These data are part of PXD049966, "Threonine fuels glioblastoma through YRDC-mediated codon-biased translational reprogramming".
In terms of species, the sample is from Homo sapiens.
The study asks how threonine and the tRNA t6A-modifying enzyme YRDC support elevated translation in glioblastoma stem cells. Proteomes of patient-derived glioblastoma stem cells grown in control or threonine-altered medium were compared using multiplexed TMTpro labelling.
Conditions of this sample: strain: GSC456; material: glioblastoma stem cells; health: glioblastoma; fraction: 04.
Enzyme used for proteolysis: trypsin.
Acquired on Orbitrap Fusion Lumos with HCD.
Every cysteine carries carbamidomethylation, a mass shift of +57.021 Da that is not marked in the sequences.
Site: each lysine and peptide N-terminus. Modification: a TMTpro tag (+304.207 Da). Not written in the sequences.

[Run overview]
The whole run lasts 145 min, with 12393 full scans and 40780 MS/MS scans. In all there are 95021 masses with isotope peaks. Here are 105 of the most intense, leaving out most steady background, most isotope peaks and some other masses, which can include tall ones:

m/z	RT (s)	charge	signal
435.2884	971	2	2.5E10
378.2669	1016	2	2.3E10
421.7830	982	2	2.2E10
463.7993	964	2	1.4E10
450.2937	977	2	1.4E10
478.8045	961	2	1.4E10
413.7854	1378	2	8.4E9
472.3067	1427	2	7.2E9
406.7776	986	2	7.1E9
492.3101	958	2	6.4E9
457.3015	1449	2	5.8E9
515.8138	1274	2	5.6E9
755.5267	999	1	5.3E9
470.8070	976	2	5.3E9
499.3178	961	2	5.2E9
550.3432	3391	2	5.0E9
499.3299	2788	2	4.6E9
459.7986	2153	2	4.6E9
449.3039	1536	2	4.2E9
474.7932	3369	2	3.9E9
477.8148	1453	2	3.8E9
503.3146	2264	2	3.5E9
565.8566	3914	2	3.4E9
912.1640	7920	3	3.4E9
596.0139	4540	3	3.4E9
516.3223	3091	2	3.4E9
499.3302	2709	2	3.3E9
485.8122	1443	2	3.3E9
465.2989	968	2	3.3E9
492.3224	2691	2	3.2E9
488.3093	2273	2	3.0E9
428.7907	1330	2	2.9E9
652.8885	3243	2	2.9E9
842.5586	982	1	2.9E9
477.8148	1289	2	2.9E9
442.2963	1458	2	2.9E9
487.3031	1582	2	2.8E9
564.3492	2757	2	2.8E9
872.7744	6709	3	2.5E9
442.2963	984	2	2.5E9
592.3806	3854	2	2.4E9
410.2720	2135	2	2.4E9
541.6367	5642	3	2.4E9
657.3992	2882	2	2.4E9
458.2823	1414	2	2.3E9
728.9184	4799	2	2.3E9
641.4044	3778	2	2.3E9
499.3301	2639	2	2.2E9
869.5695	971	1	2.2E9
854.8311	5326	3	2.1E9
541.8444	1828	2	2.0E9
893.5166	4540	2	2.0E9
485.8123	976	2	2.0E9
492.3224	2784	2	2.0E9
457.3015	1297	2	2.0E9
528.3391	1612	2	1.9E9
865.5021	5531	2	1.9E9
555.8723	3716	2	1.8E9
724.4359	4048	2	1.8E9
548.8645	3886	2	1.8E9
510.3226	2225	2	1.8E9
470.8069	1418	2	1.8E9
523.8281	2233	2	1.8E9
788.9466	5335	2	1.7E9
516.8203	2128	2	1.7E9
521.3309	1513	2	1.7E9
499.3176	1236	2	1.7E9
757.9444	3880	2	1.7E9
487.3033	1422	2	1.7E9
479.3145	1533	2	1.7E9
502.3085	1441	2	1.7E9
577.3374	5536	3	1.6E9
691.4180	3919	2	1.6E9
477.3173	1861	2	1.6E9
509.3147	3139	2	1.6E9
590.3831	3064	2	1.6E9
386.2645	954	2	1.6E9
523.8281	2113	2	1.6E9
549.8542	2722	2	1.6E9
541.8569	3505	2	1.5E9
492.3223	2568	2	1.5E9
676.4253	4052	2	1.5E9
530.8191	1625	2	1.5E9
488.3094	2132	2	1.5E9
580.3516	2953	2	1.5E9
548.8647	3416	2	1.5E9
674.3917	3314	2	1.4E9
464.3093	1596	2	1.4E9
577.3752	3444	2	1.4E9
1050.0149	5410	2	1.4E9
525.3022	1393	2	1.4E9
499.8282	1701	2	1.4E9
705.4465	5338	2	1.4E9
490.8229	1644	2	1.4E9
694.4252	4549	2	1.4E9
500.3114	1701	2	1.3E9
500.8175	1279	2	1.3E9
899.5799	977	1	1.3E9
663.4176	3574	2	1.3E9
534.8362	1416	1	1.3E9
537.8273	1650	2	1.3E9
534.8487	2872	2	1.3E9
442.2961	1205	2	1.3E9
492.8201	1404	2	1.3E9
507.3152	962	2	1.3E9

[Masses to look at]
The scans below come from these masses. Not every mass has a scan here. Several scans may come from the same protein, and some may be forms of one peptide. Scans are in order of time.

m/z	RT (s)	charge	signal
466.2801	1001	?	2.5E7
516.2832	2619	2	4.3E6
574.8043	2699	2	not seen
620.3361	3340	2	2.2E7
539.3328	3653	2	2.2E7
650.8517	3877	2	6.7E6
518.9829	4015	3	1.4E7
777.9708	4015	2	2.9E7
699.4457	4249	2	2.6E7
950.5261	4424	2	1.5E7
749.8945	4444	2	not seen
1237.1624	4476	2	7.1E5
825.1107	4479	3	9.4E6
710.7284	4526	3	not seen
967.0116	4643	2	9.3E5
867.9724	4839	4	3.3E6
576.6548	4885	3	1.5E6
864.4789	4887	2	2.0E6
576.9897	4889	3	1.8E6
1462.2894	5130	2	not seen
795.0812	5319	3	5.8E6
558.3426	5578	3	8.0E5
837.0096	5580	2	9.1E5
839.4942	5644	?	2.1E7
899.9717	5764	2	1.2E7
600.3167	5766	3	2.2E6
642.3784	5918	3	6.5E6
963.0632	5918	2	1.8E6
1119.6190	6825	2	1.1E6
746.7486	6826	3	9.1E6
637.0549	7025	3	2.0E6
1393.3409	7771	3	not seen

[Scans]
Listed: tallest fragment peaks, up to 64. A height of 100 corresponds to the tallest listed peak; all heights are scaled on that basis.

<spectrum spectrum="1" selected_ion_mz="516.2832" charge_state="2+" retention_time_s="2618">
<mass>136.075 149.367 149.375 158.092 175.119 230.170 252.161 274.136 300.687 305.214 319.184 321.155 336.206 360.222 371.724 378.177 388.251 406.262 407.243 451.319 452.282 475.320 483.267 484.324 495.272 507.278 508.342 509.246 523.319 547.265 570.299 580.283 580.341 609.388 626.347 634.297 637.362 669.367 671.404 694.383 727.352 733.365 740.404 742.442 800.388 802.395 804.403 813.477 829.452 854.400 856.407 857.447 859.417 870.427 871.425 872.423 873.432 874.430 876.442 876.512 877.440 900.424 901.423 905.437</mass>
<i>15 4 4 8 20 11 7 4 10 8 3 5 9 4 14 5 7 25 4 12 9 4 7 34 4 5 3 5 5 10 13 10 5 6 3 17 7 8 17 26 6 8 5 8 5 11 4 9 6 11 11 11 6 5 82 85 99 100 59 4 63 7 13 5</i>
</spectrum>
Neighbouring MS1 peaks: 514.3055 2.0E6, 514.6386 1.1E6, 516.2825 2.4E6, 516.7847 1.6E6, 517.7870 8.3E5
Matched peaks:
175.119: y1 +R
509.246: y5
580.283: y6 +A
452.282: b1 +F
523.319: b2 +A
580.341: b3 +G
637.362: b4 +G
694.383: b5 +G
857.447: b6 +Y
158.092: y1-NH3
321.155: y2-NH3
378.177: y3-NH3
829.452: a6
507.278: p-H2O 2+
136.075: immonium Y
305.214: whole tag
First choice: FAGGGYR (confidence 85%)
Source protein: NSFL1 cofactor p47 (NSFL1C, Q9UNZ2)

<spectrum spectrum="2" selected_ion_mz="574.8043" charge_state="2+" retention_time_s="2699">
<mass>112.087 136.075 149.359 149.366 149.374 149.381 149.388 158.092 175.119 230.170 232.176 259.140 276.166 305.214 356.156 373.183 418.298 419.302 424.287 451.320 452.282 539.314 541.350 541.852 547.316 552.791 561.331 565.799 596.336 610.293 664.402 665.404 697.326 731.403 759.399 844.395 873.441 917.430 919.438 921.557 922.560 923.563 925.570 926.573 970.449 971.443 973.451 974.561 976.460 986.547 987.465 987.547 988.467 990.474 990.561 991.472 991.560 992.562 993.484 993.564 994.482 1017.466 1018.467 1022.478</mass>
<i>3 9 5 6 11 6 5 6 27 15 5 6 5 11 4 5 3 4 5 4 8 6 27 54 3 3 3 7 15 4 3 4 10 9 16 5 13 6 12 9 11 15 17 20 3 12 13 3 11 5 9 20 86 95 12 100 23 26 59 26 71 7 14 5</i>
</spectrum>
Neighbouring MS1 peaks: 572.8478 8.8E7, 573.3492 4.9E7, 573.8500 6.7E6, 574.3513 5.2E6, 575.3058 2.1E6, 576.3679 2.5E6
Matched peaks:
175.119: y1 +R
276.166: y2 +T
610.293: y5 +GYN
697.326: y6 +S
452.282: b1 +F
539.314: b2 +S
596.336: b3 +G
759.399: b4 +Y
873.441: b5 +N
158.092: y1-NH3
259.140: y2-NH3
373.183: y3-NH3
424.287: a1
731.403: a4
565.799: p-H2O 2+
112.087: immonium R-NH3
136.075: immonium Y
305.214: whole tag
First choice: FSGYNTR (confidence 85%)
Source protein: Isoamyl acetate-hydrolyzing esterase 1 homolog (IAH1, Q2TAA2)

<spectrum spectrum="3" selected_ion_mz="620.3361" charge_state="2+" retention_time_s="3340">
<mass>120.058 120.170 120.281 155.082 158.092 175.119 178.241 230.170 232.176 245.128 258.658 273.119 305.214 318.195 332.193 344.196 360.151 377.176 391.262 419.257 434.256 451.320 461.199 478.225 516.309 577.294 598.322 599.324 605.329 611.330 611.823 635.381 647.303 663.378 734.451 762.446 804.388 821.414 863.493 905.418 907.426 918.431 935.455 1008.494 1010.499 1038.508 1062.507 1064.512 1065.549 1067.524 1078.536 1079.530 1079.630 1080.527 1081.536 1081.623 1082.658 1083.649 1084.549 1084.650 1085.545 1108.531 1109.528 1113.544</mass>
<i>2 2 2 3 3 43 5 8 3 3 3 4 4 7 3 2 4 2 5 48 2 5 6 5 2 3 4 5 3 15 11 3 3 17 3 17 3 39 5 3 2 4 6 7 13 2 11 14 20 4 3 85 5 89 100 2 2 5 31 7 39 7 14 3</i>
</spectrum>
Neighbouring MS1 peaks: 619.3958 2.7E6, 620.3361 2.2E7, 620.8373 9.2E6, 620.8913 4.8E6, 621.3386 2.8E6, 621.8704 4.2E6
Matched peaks:
175.119: y1 +R
377.176: y3 +SD
478.225: y4 +T
577.294: y5 +V
821.414: y7 +PF
419.257: b1 +N
516.309: b2 +P
663.378: b3 +F
762.446: b4 +V
863.493: b5 +T
1065.549: b7 +SD
158.092: y1-NH3
273.119: y2-NH3
360.151: y3-NH3
461.199: y4-NH3
804.388: y7-NH3
391.262: a1
635.381: a3
734.451: a4
611.330: p-H2O 2+
611.823: p-NH3 2+
344.196: PFV internal
647.303: PFVTSD internal
305.214: whole tag
First choice: NPFVTSDR (confidence 99%)
Source protein: Ribosomal protein uL24-like (RPL26L1, Q9UNX3) (or a close relative)

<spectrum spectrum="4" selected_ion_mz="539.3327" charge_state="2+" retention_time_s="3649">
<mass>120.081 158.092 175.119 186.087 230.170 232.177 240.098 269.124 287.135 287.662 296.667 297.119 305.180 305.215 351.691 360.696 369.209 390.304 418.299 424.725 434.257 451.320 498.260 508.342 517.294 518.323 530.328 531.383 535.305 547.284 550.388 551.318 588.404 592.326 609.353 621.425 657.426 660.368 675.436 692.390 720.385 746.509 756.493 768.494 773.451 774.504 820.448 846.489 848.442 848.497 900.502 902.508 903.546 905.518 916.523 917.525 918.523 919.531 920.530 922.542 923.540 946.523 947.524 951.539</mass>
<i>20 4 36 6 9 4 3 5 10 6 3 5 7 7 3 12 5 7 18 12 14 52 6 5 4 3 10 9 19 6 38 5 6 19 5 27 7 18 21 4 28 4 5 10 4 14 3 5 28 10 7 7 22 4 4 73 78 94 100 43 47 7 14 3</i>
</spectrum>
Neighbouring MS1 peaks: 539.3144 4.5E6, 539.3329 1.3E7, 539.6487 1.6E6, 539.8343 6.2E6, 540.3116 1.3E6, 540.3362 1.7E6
Matched peaks:
175.119: y1 +R
547.284: y5
660.368: y6 +L
418.299: b1 +L
531.383: b2 +L
675.436: b4 +SG
774.504: b5 +V
903.546: b6 +E
158.092: y1-NH3
287.135: y2-NH3
657.426: b4-H2O
756.493: b5-H2O
390.304: a1
746.509: a5
530.328: p-H2O 2+
305.215: whole tag
First choice: LLSGVER (confidence 90%)
Source protein: NACHT, LRR and PYD domains-containing protein 2 (NLRP2, Q9NX02)

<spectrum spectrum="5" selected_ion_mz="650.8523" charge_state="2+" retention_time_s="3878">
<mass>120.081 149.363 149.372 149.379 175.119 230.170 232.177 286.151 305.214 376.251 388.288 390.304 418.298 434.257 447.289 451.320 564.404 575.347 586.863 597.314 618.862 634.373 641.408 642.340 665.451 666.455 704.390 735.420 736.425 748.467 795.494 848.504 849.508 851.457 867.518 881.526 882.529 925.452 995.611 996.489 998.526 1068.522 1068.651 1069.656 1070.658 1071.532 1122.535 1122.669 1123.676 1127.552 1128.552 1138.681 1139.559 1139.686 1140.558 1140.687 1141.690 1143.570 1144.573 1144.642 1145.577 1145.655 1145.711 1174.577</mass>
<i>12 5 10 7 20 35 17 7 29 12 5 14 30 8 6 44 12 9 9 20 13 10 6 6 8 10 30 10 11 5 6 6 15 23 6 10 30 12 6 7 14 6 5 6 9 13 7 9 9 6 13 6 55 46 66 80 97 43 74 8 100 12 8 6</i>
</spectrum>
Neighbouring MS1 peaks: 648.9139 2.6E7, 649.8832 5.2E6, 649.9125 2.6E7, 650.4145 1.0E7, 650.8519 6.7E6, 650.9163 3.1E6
Matched peaks:
175.119: y1 +R
597.314: y4 +FFQ
925.452: y7 +AQE
376.251: b1 +A
447.289: b2 +A
575.347: b3 +Q
704.390: b4 +E
851.457: b5 +F
998.526: b6 +F
286.151: y2-NH3
642.340: p-NH3 2+
120.081: immonium F
305.214: whole tag
First choice: AAQEFFQR (confidence 90%)
Source protein: Probable arginine--tRNA ligase, mitochondrial (RARS2, Q5T160)

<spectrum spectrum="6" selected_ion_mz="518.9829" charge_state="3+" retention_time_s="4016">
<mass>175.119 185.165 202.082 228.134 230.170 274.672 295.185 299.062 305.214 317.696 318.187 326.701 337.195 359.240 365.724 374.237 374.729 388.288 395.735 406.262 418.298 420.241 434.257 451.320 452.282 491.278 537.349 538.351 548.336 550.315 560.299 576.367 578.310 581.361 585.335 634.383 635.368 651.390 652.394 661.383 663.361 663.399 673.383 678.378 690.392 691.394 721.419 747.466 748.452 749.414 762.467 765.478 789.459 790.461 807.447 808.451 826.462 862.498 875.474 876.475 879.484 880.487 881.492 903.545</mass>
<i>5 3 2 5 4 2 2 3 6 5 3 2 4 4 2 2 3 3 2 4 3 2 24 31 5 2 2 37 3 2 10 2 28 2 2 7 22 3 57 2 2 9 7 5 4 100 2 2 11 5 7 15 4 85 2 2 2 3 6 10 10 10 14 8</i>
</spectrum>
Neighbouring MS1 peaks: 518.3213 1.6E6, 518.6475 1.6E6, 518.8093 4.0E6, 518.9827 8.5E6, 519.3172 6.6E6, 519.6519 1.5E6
Matched peaks:
451.320: y1 +K
538.351: y2 +S
652.394: y3 +N
326.701: y3 2+
765.478: y4 +I
434.257: b1 +E
491.278: b2 +G
578.310: b3 +S
691.394: b4 +L
790.461: b5 +V
903.545: b6 +I
634.383: y3-H2O
635.368: y3-NH3
317.696: y3-H2O 2+
318.187: y3-NH3 2+
747.466: y4-H2O
748.452: y4-NH3
374.237: y4-H2O 2+
374.729: y4-NH3 2+
560.299: b3-H2O
673.383: b4-H2O
406.262: a1
550.315: a3
663.399: a4
762.467: a5
202.082: NS internal
228.134: IN internal
305.214: whole tag
First choice: EGSLVINSK (confidence 99%)
Source protein: FACT complex subunit SPT16 (SUPT16H, Q9Y5B9)

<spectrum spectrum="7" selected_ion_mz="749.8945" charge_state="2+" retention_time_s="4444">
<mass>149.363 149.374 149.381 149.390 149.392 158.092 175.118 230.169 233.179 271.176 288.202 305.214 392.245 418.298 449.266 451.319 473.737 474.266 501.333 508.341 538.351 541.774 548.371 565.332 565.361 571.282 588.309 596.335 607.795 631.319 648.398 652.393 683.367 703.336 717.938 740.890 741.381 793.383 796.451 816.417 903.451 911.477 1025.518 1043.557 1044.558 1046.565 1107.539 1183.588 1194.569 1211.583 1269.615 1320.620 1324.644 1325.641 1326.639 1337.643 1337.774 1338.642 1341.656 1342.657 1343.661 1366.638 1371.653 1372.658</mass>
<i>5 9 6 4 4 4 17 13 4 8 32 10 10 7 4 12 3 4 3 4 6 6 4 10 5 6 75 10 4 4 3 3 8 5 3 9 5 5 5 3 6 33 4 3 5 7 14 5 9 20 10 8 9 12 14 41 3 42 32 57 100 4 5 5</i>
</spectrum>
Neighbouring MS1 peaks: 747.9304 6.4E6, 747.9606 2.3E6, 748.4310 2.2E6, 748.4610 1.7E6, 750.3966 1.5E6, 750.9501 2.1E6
Matched peaks:
175.118: y1 +R
288.202: y2 +L
474.266: y4 +GE
588.309: y5 +N
703.336: y6 +D
816.417: y7 +L
903.451: y8 +S
1107.539: y10 +GF
392.245: b1 +S
449.266: b2 +G
596.335: b3 +F
683.367: b4 +S
796.451: b5 +L
911.477: b6 +D
1025.518: b7 +N
1211.583: b9 +GE
158.092: y1-NH3
271.176: y2-NH3
571.282: y5-NH3
1183.588: a9
740.890: p-H2O 2+
741.381: p-NH3 2+
305.214: whole tag
First choice: SGFSLDNGELR (confidence 99%)
Source protein: NSFL1 cofactor p47 (NSFL1C, Q9UNZ2)

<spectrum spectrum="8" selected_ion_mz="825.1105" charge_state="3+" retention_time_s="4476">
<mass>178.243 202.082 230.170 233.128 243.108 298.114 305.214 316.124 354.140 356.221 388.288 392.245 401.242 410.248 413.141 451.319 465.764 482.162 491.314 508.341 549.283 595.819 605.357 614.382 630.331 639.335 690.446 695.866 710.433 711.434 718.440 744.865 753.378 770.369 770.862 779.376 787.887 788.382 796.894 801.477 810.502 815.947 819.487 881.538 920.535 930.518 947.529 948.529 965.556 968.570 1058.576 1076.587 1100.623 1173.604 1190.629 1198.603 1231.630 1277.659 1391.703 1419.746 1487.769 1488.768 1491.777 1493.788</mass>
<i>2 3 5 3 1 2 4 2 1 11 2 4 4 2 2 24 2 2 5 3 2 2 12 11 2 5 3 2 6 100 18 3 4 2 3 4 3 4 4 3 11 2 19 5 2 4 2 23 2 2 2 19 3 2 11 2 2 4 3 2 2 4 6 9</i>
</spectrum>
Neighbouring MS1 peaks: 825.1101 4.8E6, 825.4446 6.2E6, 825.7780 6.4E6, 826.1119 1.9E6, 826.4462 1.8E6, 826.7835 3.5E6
Matched peaks:
451.319: y1 +K
614.382: y2 +Y
711.434: y3 +P
356.221: y3 2+
810.502: y4 +V
881.538: y5 +A
968.570: y6 +S
392.245: b1 +S
491.314: b2 +V
605.357: b3 +N
718.440: b4 +L
819.487: b5 +T
948.529: b6 +E
1076.587: b7 +Q
1190.629: b8 +N
1277.659: b9 +S
1391.703: b10 +N
801.477: b5-H2O
930.518: b6-H2O
1058.576: b7-H2O
1173.604: b8-NH3
690.446: a4
920.535: a6
202.082: NS internal
243.108: QN internal
298.114: NSN-H2O internal
316.124: NSN internal
305.214: whole tag
First choice: SVNLTEQNSNNSAVPYK (confidence 99%)
Source protein: Supervillin (SVIL, O95425)

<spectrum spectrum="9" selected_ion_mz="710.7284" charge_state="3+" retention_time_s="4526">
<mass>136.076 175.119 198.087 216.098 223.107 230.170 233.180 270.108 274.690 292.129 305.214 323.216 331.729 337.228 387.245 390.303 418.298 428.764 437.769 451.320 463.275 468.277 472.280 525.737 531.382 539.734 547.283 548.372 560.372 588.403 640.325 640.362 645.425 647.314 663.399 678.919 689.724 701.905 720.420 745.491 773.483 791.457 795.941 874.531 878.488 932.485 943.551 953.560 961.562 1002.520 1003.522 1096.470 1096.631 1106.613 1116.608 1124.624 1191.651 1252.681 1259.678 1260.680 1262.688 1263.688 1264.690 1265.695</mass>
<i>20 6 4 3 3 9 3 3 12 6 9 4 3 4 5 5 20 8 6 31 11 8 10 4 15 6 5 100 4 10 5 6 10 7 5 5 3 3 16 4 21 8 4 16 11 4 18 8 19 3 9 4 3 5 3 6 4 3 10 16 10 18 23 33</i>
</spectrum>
Matched peaks:
451.320: y1 +K
548.372: y2 +P
274.690: y2 2+
663.399: y3 +D
720.420: y4 +G
791.457: y5 +A
878.488: y6 +S
418.298: b1 +L
531.382: b2 +L
588.403: b3 +G
645.425: b4 +G
773.483: b5 +Q
874.531: b6 +T
961.562: b7 +S
1124.624: b8 +Y
1252.681: b9 +Q
943.551: b7-H2O
1106.613: b8-H2O
390.303: a1
745.491: a5
1096.631: a8
198.087: QS-H2O internal
216.098: QS internal
270.108: GDP internal
292.129: YQ internal
136.076: immonium Y
305.214: whole tag
First choice: LLGGQTSYQSAGDPK (confidence 99%)
Source protein: Supervillin (SVIL, O95425)

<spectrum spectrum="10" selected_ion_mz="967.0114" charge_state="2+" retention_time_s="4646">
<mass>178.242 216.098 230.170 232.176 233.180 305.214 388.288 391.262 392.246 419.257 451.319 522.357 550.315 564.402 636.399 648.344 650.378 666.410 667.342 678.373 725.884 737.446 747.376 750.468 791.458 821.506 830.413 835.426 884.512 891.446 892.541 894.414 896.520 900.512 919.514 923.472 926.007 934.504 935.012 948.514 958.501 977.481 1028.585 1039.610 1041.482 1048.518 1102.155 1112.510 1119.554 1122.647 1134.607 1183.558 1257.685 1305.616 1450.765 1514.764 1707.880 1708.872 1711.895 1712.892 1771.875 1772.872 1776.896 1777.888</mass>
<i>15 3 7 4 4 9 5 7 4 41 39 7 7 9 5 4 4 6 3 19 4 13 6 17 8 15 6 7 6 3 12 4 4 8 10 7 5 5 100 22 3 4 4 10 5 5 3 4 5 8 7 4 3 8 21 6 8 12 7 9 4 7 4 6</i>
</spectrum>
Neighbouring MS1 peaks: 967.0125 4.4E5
Matched peaks:
451.319: y1 +K
564.402: y2 +I
750.468: y4 +GE
821.506: y5 +A
892.541: y6 +A
1039.610: y7 +F
1257.685: y9 +AM[+15.9949]
1514.764: y11 +PC
419.257: b1 +N
747.376: b4 +PCA
894.414: b5 +M[+15.9949]
1041.482: b6 +F
1112.510: b7 +A
1183.558: b8 +A
1122.647: y8-CH4SO
1450.765: y11-CH4SO
830.413: b5-CH4SO
977.481: b6-CH4SO
1048.518: b7-CH4SO
1119.554: b8-CH4SO
1305.616: b10-CH4SO
391.262: a1
648.344: a3
935.012: p-CH4SO 2+
958.501: p-NH3 2+
305.214: whole tag
First choice: NPCAM[+15.9949]FAAGEIK (confidence 99%)
Source protein: Supervillin (SVIL, O95425)
Apparently also in the isolation window: SSAQLQTNYPSSDNSLYTNAK [z=3] - y2 522.357, b3 550.315, y3 636.399, b4 678.373, y4 737.446, b5 791.458, y5 900.512, b6 919.514, b8 1134.607

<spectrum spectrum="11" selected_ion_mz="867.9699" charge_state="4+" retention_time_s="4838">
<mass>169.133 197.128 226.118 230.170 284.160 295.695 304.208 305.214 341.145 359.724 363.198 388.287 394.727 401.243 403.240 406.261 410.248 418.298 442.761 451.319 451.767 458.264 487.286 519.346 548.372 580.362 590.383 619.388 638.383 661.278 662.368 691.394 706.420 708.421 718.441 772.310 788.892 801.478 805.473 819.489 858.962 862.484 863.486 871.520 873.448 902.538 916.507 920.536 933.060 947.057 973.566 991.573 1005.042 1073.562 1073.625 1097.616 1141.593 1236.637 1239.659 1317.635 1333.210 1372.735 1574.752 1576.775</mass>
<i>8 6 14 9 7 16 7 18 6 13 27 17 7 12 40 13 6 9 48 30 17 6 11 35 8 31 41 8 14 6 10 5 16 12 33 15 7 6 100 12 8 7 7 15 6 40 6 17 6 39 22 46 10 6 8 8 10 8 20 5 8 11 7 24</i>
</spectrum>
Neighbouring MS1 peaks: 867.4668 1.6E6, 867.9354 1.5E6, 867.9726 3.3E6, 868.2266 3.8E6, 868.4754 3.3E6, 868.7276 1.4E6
Matched peaks:
451.319: y1 +K
580.362: y2 +E
708.421: y3 +Q
805.473: y4 +P
403.240: y4 2+
1236.637: y8
1576.775: y11 +PQD
788.892: y11 2+
1005.042: y12 2+ +K
1141.593: y14 2+ +SW
1239.659: y16 2+ +PV
406.261: b1 +T
519.346: b2 +I
590.383: b3 +A
718.441: b4 +Q
819.489: b5 +T
920.536: b6 +T
991.573: b7 +A
947.057: b12 2+
691.394: y3-NH3
394.727: y4-NH3 2+
916.507: y5-NH3
458.264: y5-H2O 2+
801.478: b5-H2O
973.566: b7-H2O
169.133: PV-CO internal
197.128: PV internal
226.118: PQ internal
284.160: PVS internal
341.145: PQD internal
619.388: WK internal
706.420: SWK internal
902.538: PVSWK internal
305.214: whole tag
First choice: TIAQTTAPVSWKPQDSSEQPQEK (confidence 90%)
Source protein: Supervillin (SVIL, O95425)

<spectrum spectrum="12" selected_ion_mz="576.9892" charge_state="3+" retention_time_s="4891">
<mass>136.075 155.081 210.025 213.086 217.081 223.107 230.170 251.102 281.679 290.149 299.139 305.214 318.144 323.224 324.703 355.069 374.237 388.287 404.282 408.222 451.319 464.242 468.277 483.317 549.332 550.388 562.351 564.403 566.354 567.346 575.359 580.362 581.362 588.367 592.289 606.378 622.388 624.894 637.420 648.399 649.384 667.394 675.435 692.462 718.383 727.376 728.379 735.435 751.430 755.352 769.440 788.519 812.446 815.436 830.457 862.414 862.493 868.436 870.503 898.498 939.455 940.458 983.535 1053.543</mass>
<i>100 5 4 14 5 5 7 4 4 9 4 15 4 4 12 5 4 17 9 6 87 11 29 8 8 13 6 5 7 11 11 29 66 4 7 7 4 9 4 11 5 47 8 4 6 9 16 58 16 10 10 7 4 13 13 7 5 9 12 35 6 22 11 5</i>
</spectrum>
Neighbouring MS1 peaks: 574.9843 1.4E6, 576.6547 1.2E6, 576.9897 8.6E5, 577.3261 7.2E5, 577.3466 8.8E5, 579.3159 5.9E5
Matched peaks:
451.319: y1 +K
580.362: y2 +E
667.394: y3 +S
830.457: y4 +Y
468.277: b1 +Y
581.362: b2 +L
735.435: b4 +PG
898.498: b5 +Y
562.351: y2-H2O
281.679: y2-H2O 2+
649.384: y3-H2O
812.446: y4-H2O
870.503: a5
155.081: PG internal
217.081: SE internal
223.107: YS-CO internal
251.102: YS internal
318.144: PGY internal
136.075: immonium Y
305.214: whole tag
First choice: YLPGYYSEK via the M+1 peak (confidence 99%)
Source protein: TBC1 domain family member 10A (TBC1D10A, Q9BXI6)

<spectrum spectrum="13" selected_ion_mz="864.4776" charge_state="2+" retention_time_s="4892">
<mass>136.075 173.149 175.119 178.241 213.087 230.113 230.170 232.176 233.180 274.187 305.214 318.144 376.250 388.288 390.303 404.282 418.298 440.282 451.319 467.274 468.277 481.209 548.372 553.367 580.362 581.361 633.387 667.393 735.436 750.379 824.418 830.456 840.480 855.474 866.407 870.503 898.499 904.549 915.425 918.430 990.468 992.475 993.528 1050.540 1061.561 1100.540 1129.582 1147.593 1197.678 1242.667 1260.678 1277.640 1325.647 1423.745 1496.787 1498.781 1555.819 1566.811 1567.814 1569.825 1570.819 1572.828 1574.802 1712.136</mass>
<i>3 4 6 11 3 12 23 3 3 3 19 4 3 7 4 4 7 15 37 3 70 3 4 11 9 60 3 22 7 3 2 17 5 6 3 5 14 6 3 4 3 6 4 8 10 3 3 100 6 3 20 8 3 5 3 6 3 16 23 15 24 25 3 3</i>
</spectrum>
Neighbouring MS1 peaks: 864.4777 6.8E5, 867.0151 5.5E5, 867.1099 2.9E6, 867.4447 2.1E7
Matched peaks:
451.319: y1 +K
580.362: y2 +E
667.393: y3 +S
830.456: y4 +Y
993.528: y5 +Y
1050.540: y6 +G
1147.593: y7 +P
1260.678: y8 +L
468.277: b1 +Y
581.361: b2 +L
735.436: b4 +PG
898.499: b5 +Y
1061.561: b6 +Y
1277.640: b8 +SE
1129.582: y7-H2O
1242.667: y8-H2O
440.282: a1
553.367: a2
870.503: a5
855.474: p-H2O 2+
318.144: PGY internal
481.209: PGYY internal
136.075: immonium Y
305.214: whole tag
First choice: YLPGYYSEK (confidence 99%)
Source protein: TBC1 domain family member 10A (TBC1D10A, Q9BXI6)

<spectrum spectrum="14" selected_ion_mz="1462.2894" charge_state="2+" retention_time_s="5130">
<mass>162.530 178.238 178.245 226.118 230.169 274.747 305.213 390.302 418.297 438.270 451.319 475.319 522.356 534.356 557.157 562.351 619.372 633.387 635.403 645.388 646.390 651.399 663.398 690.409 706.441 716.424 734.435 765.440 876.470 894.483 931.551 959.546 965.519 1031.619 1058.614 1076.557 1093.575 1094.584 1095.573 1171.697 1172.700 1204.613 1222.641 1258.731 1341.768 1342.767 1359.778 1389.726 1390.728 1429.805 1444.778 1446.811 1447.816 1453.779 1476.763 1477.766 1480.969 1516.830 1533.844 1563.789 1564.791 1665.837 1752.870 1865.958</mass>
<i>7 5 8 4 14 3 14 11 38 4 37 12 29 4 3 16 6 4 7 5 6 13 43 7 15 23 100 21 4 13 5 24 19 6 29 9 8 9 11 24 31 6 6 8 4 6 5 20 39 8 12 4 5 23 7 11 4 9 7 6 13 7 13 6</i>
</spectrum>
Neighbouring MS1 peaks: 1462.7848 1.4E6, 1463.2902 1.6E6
Matched peaks:
451.319: y1 +K
522.356: y2 +A
651.399: y3 +E
765.440: y4 +N
894.483: y5 +E
965.519: y6 +A
1093.575: y7 +Q
1389.726: y10 +PAQ
1476.763: y11 +S
1563.789: y12 +S
418.297: b1 +L
475.319: b2 +G
562.351: b3 +S
663.398: b4 +T
734.435: b5 +A
959.546: b7 +PQ
1058.614: b8 +V
1171.697: b9 +L
1258.731: b10 +S
1359.778: b11 +T
1446.811: b12 +S
1533.844: b13 +S
633.387: y3-H2O
876.470: y5-H2O
1076.557: y7-NH3
1204.613: y8-NH3
645.388: b4-H2O
716.424: b5-H2O
1341.768: b11-H2O
390.302: a1
534.356: a3
635.403: a4
706.441: a5
931.551: a7
226.118: PQ internal
438.270: PQVL internal
305.213: whole tag
646.390: b4-H2O M+1
1094.584: y7 M+1
1172.700: b9 M+1
1342.767: b11-H2O M+1
1390.728: y10 M+1
1447.816: b12 M+1
1477.766: y11 M+1
1564.791: y12 M+1
First choice: LGSTAPQVLSTSSPAQQAENEAK via the M+1 peak (confidence 98%)
Source protein: NSFL1 cofactor p47 (NSFL1C, Q9UNZ2)

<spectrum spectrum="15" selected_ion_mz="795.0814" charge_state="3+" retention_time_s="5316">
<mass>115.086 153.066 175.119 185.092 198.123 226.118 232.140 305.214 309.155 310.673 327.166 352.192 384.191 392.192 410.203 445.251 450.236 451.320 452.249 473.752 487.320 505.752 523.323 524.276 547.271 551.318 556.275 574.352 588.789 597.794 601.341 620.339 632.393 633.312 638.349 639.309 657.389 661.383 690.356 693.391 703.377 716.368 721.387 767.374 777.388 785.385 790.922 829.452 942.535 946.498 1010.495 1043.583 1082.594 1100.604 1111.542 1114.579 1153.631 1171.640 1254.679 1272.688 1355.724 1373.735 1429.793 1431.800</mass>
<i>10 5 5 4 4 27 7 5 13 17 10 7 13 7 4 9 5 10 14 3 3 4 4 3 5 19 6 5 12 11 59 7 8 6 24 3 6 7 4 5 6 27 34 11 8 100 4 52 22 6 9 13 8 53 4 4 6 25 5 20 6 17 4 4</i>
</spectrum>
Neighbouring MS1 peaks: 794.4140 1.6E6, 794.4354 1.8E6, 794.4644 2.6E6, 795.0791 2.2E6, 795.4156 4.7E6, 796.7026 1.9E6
Matched peaks:
175.119: y1 +R
232.140: y2 +G
445.251: y4 +NV
601.341: y6 +GV
716.368: y7 +D
829.452: y8 +L
942.535: y9 +I
1043.583: y10 +T
1100.604: y11 +G
1171.640: y12 +A
1272.688: y13 +T
1373.735: y14 +T
452.249: b1 +M[+15.9949]
551.318: b2 +V
638.349: b3 +S
785.385: b4 +M[+15.9949]
1010.495: b6 +PQ
1111.542: b7 +T
1082.594: y11-H2O
1153.631: y12-H2O
1254.679: y13-H2O
1355.724: y14-H2O
790.922: y16-H2O 2+
487.320: b2-CH4SO
574.352: b3-CH4SO
620.339: b3-H2O
721.387: b4-CH4SO
767.374: b4-H2O
946.498: b6-CH4SO
523.323: a2
198.123: PQ-CO internal
226.118: PQ internal
309.155: PQT-H2O internal
327.166: PQT internal
556.275: PQTTAG internal
305.214: whole tag
First choice: M[+15.9949]VSM[+15.9949]PQTTAGTILDGVNVGR (confidence 99%)
Source protein: Supervillin (SVIL, O95425)

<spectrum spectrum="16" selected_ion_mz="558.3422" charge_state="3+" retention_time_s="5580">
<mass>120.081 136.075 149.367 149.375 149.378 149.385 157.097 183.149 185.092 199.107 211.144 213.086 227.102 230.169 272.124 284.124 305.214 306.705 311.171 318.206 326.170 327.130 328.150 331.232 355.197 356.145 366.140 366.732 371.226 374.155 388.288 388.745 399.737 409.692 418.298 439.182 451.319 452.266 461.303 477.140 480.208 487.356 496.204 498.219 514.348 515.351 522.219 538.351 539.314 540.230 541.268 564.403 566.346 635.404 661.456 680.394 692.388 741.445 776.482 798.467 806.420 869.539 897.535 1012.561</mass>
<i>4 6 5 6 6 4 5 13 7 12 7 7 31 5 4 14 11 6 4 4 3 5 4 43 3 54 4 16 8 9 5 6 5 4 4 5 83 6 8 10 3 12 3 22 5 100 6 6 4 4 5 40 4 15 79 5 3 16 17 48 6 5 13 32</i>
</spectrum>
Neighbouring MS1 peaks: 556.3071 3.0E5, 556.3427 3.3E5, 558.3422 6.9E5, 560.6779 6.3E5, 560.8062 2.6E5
Matched peaks:
451.319: y1 +K
564.403: y2 +L
661.456: y3 +P
331.232: y3 2+
776.482: y4 +D
388.745: y4 2+
515.351: b2 +PL
741.445: b4 +PE
798.467: b5 +G
897.535: b6 +V
1012.561: b7 +D
487.356: a2
869.539: a6
157.097: GV internal
183.149: LP-CO internal
185.092: DP-CO internal
199.107: PE-CO internal
211.144: LP internal
213.086: DP internal
227.102: PE internal
272.124: GVD internal
284.124: PEG internal
326.170: DPL internal
498.219: PEGVD internal
305.214: whole tag
First choice: PLPEGVDPLK (confidence 99%)
Source protein: Supervillin (SVIL, O95425)

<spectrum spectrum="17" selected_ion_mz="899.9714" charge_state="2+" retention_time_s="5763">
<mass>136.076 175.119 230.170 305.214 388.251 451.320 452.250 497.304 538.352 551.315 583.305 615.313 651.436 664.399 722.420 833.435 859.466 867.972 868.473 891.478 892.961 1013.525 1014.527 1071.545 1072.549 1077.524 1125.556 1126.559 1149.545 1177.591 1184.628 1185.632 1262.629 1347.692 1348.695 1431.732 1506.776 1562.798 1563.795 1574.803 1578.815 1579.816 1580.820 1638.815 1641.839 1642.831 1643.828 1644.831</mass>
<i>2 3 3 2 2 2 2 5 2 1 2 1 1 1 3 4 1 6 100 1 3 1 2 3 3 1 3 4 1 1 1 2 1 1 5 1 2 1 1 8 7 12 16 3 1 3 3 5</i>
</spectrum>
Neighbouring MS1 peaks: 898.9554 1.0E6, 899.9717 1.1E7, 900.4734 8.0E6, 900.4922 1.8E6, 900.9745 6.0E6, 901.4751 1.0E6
Matched peaks:
175.119: y1 +R
722.420: y6
1014.527: y8 +YE
1071.545: y9 +G
1184.628: y10 +L
1347.692: y11 +Y
452.250: b1 +M[+15.9949]
615.313: b2 +Y
1077.524: b6
551.315: b2-CH4SO
664.399: b3-CH4SO
1013.525: b6-CH4SO
867.972: p-CH4SO 2+
136.076: immonium Y
305.214: whole tag
1072.549: y9 M+1
First choice: M[+15.9949]YLGYEYVTAIR (confidence 90%)
Source protein: Serotransferrin (TF, P02787)

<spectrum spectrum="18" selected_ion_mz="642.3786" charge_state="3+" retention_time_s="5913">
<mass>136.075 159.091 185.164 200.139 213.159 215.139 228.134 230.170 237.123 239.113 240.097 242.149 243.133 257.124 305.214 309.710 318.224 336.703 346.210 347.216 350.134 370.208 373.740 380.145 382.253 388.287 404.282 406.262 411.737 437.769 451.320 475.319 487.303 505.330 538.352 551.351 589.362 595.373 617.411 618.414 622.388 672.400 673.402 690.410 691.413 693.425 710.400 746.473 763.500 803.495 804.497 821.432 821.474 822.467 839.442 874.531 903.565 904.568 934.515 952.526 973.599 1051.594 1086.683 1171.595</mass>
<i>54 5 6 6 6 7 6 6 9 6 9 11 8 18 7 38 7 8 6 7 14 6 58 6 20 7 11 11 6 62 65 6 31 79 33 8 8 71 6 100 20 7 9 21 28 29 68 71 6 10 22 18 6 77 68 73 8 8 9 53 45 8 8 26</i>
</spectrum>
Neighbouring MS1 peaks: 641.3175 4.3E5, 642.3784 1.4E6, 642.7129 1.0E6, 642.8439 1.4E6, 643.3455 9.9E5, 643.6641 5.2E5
Matched peaks:
451.320: y1 +K
538.352: y2 +S
595.373: y3 +G
710.400: y4 +D
839.442: y5 +E
952.526: y6 +I
1051.594: y7 +V
406.262: b1 +T
505.330: b2 +V
618.414: b3 +L
746.473: b4 +Q
874.531: b5 +Q
973.599: b6 +V
1086.683: b7 +I
821.432: y5-H2O
934.515: y6-H2O
185.164: VL-CO internal
200.139: QV-CO internal
213.159: VL internal
215.139: IE-CO internal
228.134: QV internal
242.149: LQ internal
243.133: IE internal
257.124: QQ internal
370.208: LQQ internal
305.214: whole tag
First choice: TVLQQVIEDGSK (confidence 99%)
Source protein: Probable arginine--tRNA ligase, mitochondrial (RARS2, Q5T160)

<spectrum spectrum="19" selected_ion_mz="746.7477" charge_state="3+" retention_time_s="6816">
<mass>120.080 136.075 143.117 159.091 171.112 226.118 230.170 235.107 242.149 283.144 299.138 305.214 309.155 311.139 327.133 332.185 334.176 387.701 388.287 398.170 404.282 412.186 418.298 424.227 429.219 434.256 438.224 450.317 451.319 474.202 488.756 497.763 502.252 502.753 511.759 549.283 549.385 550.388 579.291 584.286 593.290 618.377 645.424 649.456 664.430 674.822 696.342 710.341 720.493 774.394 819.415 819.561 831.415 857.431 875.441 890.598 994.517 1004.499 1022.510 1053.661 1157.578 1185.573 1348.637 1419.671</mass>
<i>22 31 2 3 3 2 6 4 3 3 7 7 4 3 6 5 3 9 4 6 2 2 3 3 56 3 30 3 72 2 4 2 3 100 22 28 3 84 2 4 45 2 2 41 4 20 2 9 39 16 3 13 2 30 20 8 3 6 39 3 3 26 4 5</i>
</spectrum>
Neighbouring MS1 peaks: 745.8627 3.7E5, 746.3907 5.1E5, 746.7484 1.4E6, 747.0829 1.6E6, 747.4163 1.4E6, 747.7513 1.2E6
Matched peaks:
451.319: y1 +K
550.388: y2 +V
649.456: y3 +V
720.493: y4 +A
819.561: y5 +V
890.598: y6 +A
1053.661: y7 +Y
434.256: b1 +E
549.283: b2 +D
774.394: b4 +PQ
875.441: b5 +T
1022.510: b6 +F
1185.573: b7 +Y
1348.637: b8 +Y
1419.671: b9 +A
857.431: b5-H2O
1004.499: b6-H2O
994.517: a6
1157.578: a7
143.117: AV-CO internal
171.112: AV internal
226.118: PQ internal
235.107: YA internal
242.149: AVA internal
283.144: FY-CO internal
299.138: YY-CO internal
311.139: FY internal
327.133: YY internal
334.176: YAV internal
398.170: YYA internal
412.186: TFY internal
474.202: FYY internal
120.080: immonium F
136.075: immonium Y
305.214: whole tag
First choice: EDPQTFYYAVAVVK (confidence 99%)
Source protein: Serotransferrin (TF, P02787)

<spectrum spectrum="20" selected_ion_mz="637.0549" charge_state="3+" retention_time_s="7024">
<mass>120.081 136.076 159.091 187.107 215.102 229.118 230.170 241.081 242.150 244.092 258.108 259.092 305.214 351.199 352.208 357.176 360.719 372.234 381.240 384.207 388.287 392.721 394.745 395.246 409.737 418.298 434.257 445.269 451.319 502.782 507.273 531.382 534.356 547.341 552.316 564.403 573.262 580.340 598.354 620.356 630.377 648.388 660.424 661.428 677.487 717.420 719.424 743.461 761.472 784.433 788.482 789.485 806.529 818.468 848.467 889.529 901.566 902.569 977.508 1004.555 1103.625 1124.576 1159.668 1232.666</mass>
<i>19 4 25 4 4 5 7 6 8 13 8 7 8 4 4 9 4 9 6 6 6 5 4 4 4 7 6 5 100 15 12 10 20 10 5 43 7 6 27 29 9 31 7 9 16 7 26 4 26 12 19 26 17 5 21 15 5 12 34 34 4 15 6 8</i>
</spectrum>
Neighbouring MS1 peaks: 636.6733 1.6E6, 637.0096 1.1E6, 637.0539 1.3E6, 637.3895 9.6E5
Matched peaks:
451.319: y1 +K
564.403: y2 +L
677.487: y3 +L
806.529: y4 +E
434.257: b1 +E
547.341: b2 +L
648.388: b3 +T
761.472: b4 +L
889.529: b5 +Q
1004.555: b6 +D
1103.625: b7 +V
1232.666: b8 +E
630.377: b3-H2O
743.461: b4-H2O
357.176: LQD internal
305.214: whole tag
First choice: ELTLQDVELLK (confidence 99%)
Source protein: E3 ubiquitin-protein ligase TRIM32 (TRIM32, Q13049)
Apparently also in the isolation window: SDLVEEFWM[+15.9949]K [z=3] - b2 507.273, y2 598.354, b3 620.356, b4 719.424, y3 784.433, b5 848.467, b6 977.508, b7 1124.576

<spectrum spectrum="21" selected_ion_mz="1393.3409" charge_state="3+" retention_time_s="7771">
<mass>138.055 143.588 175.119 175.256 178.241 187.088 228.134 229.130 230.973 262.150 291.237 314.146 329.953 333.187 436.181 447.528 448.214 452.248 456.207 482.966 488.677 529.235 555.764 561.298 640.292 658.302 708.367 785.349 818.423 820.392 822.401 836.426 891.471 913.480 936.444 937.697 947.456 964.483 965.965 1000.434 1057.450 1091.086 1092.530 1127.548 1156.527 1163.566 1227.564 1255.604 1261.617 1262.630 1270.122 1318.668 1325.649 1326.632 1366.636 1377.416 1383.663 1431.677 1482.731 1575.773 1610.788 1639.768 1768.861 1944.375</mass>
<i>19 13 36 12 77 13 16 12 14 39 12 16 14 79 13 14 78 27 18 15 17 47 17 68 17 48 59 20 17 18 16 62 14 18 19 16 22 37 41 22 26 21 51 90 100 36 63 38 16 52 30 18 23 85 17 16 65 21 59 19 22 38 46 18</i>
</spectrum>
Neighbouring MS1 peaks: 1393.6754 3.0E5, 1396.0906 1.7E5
Matched peaks:
175.119: y1 +R
262.150: y2 +S
333.187: y3 +A
448.214: y4 +D
561.298: y5 +L
708.367: y6 +F
836.426: y7 +Q
964.483: y8 +Q
1127.548: y9 +Y
1255.604: y10 +Q
1482.731: y12 +VQ
1610.788: y13 +Q
1768.861: y15 +SA
1270.122: y23 2+
452.248: b1 +M[+15.9949]
785.349: b4 +EGM[+15.9949]
1000.434: b6 +TN
1057.450: b7 +G
1156.527: b8 +V
1227.564: b9 +A
1326.632: b10 +V
1383.663: b11 +G
1639.768: b13 +QQ
947.456: y8-NH3
555.764: y9-NH3 2+
1261.617: y23-NH3 2+
1325.649: y24-NH3 2+
822.401: b5-CH4SO
936.444: b6-CH4SO
1092.530: b8-CH4SO
1163.566: b9-CH4SO
1262.630: b10-CH4SO
1366.636: b11-NH3
1575.773: b13-CH4SO
228.134: QV internal
314.146: GQQ internal
First choice: M[+15.9949]EGM[+15.9949]TNGVAVGQQPSTGLSDISAQVQQYQQFLDASR (confidence 99%)
Source protein: MHC class II regulatory factor RFX1 (RFX1, P22670)

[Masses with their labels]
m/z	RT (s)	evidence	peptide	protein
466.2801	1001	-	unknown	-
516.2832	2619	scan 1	FAGGGYR	NSFL1C
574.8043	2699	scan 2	FSGYNTR	IAH1
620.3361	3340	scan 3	NPFVTSDR	RPL26L1 (or a close relative)
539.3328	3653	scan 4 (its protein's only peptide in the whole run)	LLSGVER	NLRP2 (rests on one peptide)
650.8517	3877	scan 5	AAQEFFQR	RARS2
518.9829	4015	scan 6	EGSLVINSK	SUPT16H
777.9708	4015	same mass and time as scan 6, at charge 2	EGSLVINSK	SUPT16H
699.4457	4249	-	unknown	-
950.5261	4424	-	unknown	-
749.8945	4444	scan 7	SGFSLDNGELR	NSFL1C
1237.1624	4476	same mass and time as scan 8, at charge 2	SVNLTEQNSNNSAVPYK	SVIL
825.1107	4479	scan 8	SVNLTEQNSNNSAVPYK	SVIL
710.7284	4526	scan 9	LLGGQTSYQSAGDPK	SVIL
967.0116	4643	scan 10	NPCAM[+15.9949]FAAGEIK	SVIL
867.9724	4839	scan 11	TIAQTTAPVSWKPQDSSEQPQEK	SVIL
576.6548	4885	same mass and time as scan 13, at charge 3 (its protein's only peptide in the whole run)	YLPGYYSEK	TBC1D10A (rests on one peptide)
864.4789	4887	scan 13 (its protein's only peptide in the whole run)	YLPGYYSEK	TBC1D10A (rests on one peptide)
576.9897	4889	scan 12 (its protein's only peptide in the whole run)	YLPGYYSEK via the M+1 peak	TBC1D10A (rests on one peptide)
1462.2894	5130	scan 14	LGSTAPQVLSTSSPAQQAENEAK via the M+1 peak	NSFL1C
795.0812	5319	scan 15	M[+15.9949]VSM[+15.9949]PQTTAGTILDGVNVGR	SVIL
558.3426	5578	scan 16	PLPEGVDPLK	SVIL
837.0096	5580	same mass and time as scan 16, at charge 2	PLPEGVDPLK	SVIL
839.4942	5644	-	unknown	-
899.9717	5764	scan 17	M[+15.9949]YLGYEYVTAIR	TF
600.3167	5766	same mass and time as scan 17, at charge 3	M[+15.9949]YLGYEYVTAIR	TF
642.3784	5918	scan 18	TVLQQVIEDGSK	RARS2
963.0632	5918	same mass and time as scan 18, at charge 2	TVLQQVIEDGSK	RARS2
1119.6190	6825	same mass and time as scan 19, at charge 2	EDPQTFYYAVAVVK	TF
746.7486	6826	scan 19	EDPQTFYYAVAVVK	TF
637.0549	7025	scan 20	ELTLQDVELLK	TRIM32
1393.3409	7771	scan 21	M[+15.9949]EGM[+15.9949]TNGVAVGQQPSTGLSDISAQVQQYQQFLDASR	RFX1

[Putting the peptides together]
- Scans 1, 7 and 14: 3 peptides of NSFL1 cofactor p47 (NSFL1C, Q9UNZ2). These scans cover residues 150-156, 189-199 and 260-282 of its 370 residues.
- Scans 5 and 18: 2 peptides of Probable arginine--tRNA ligase, mitochondrial (RARS2, Q5T160). These scans cover residues 100-111 and 222-229 of its 578 residues.
- Scans 8, 9, 10, 11, 15 and 16: 6 peptides of Supervillin (SVIL, O95425). These scans cover residues 1073-1095, 1099-1110, 1425-1441, 1536-1550, 1715-1734 and 2166-2175 of its 2214 residues.
- Scans 17 and 19: 2 peptides of Serotransferrin (TF, P02787). These scans cover residues 108-121 and 332-343 of its 698 residues.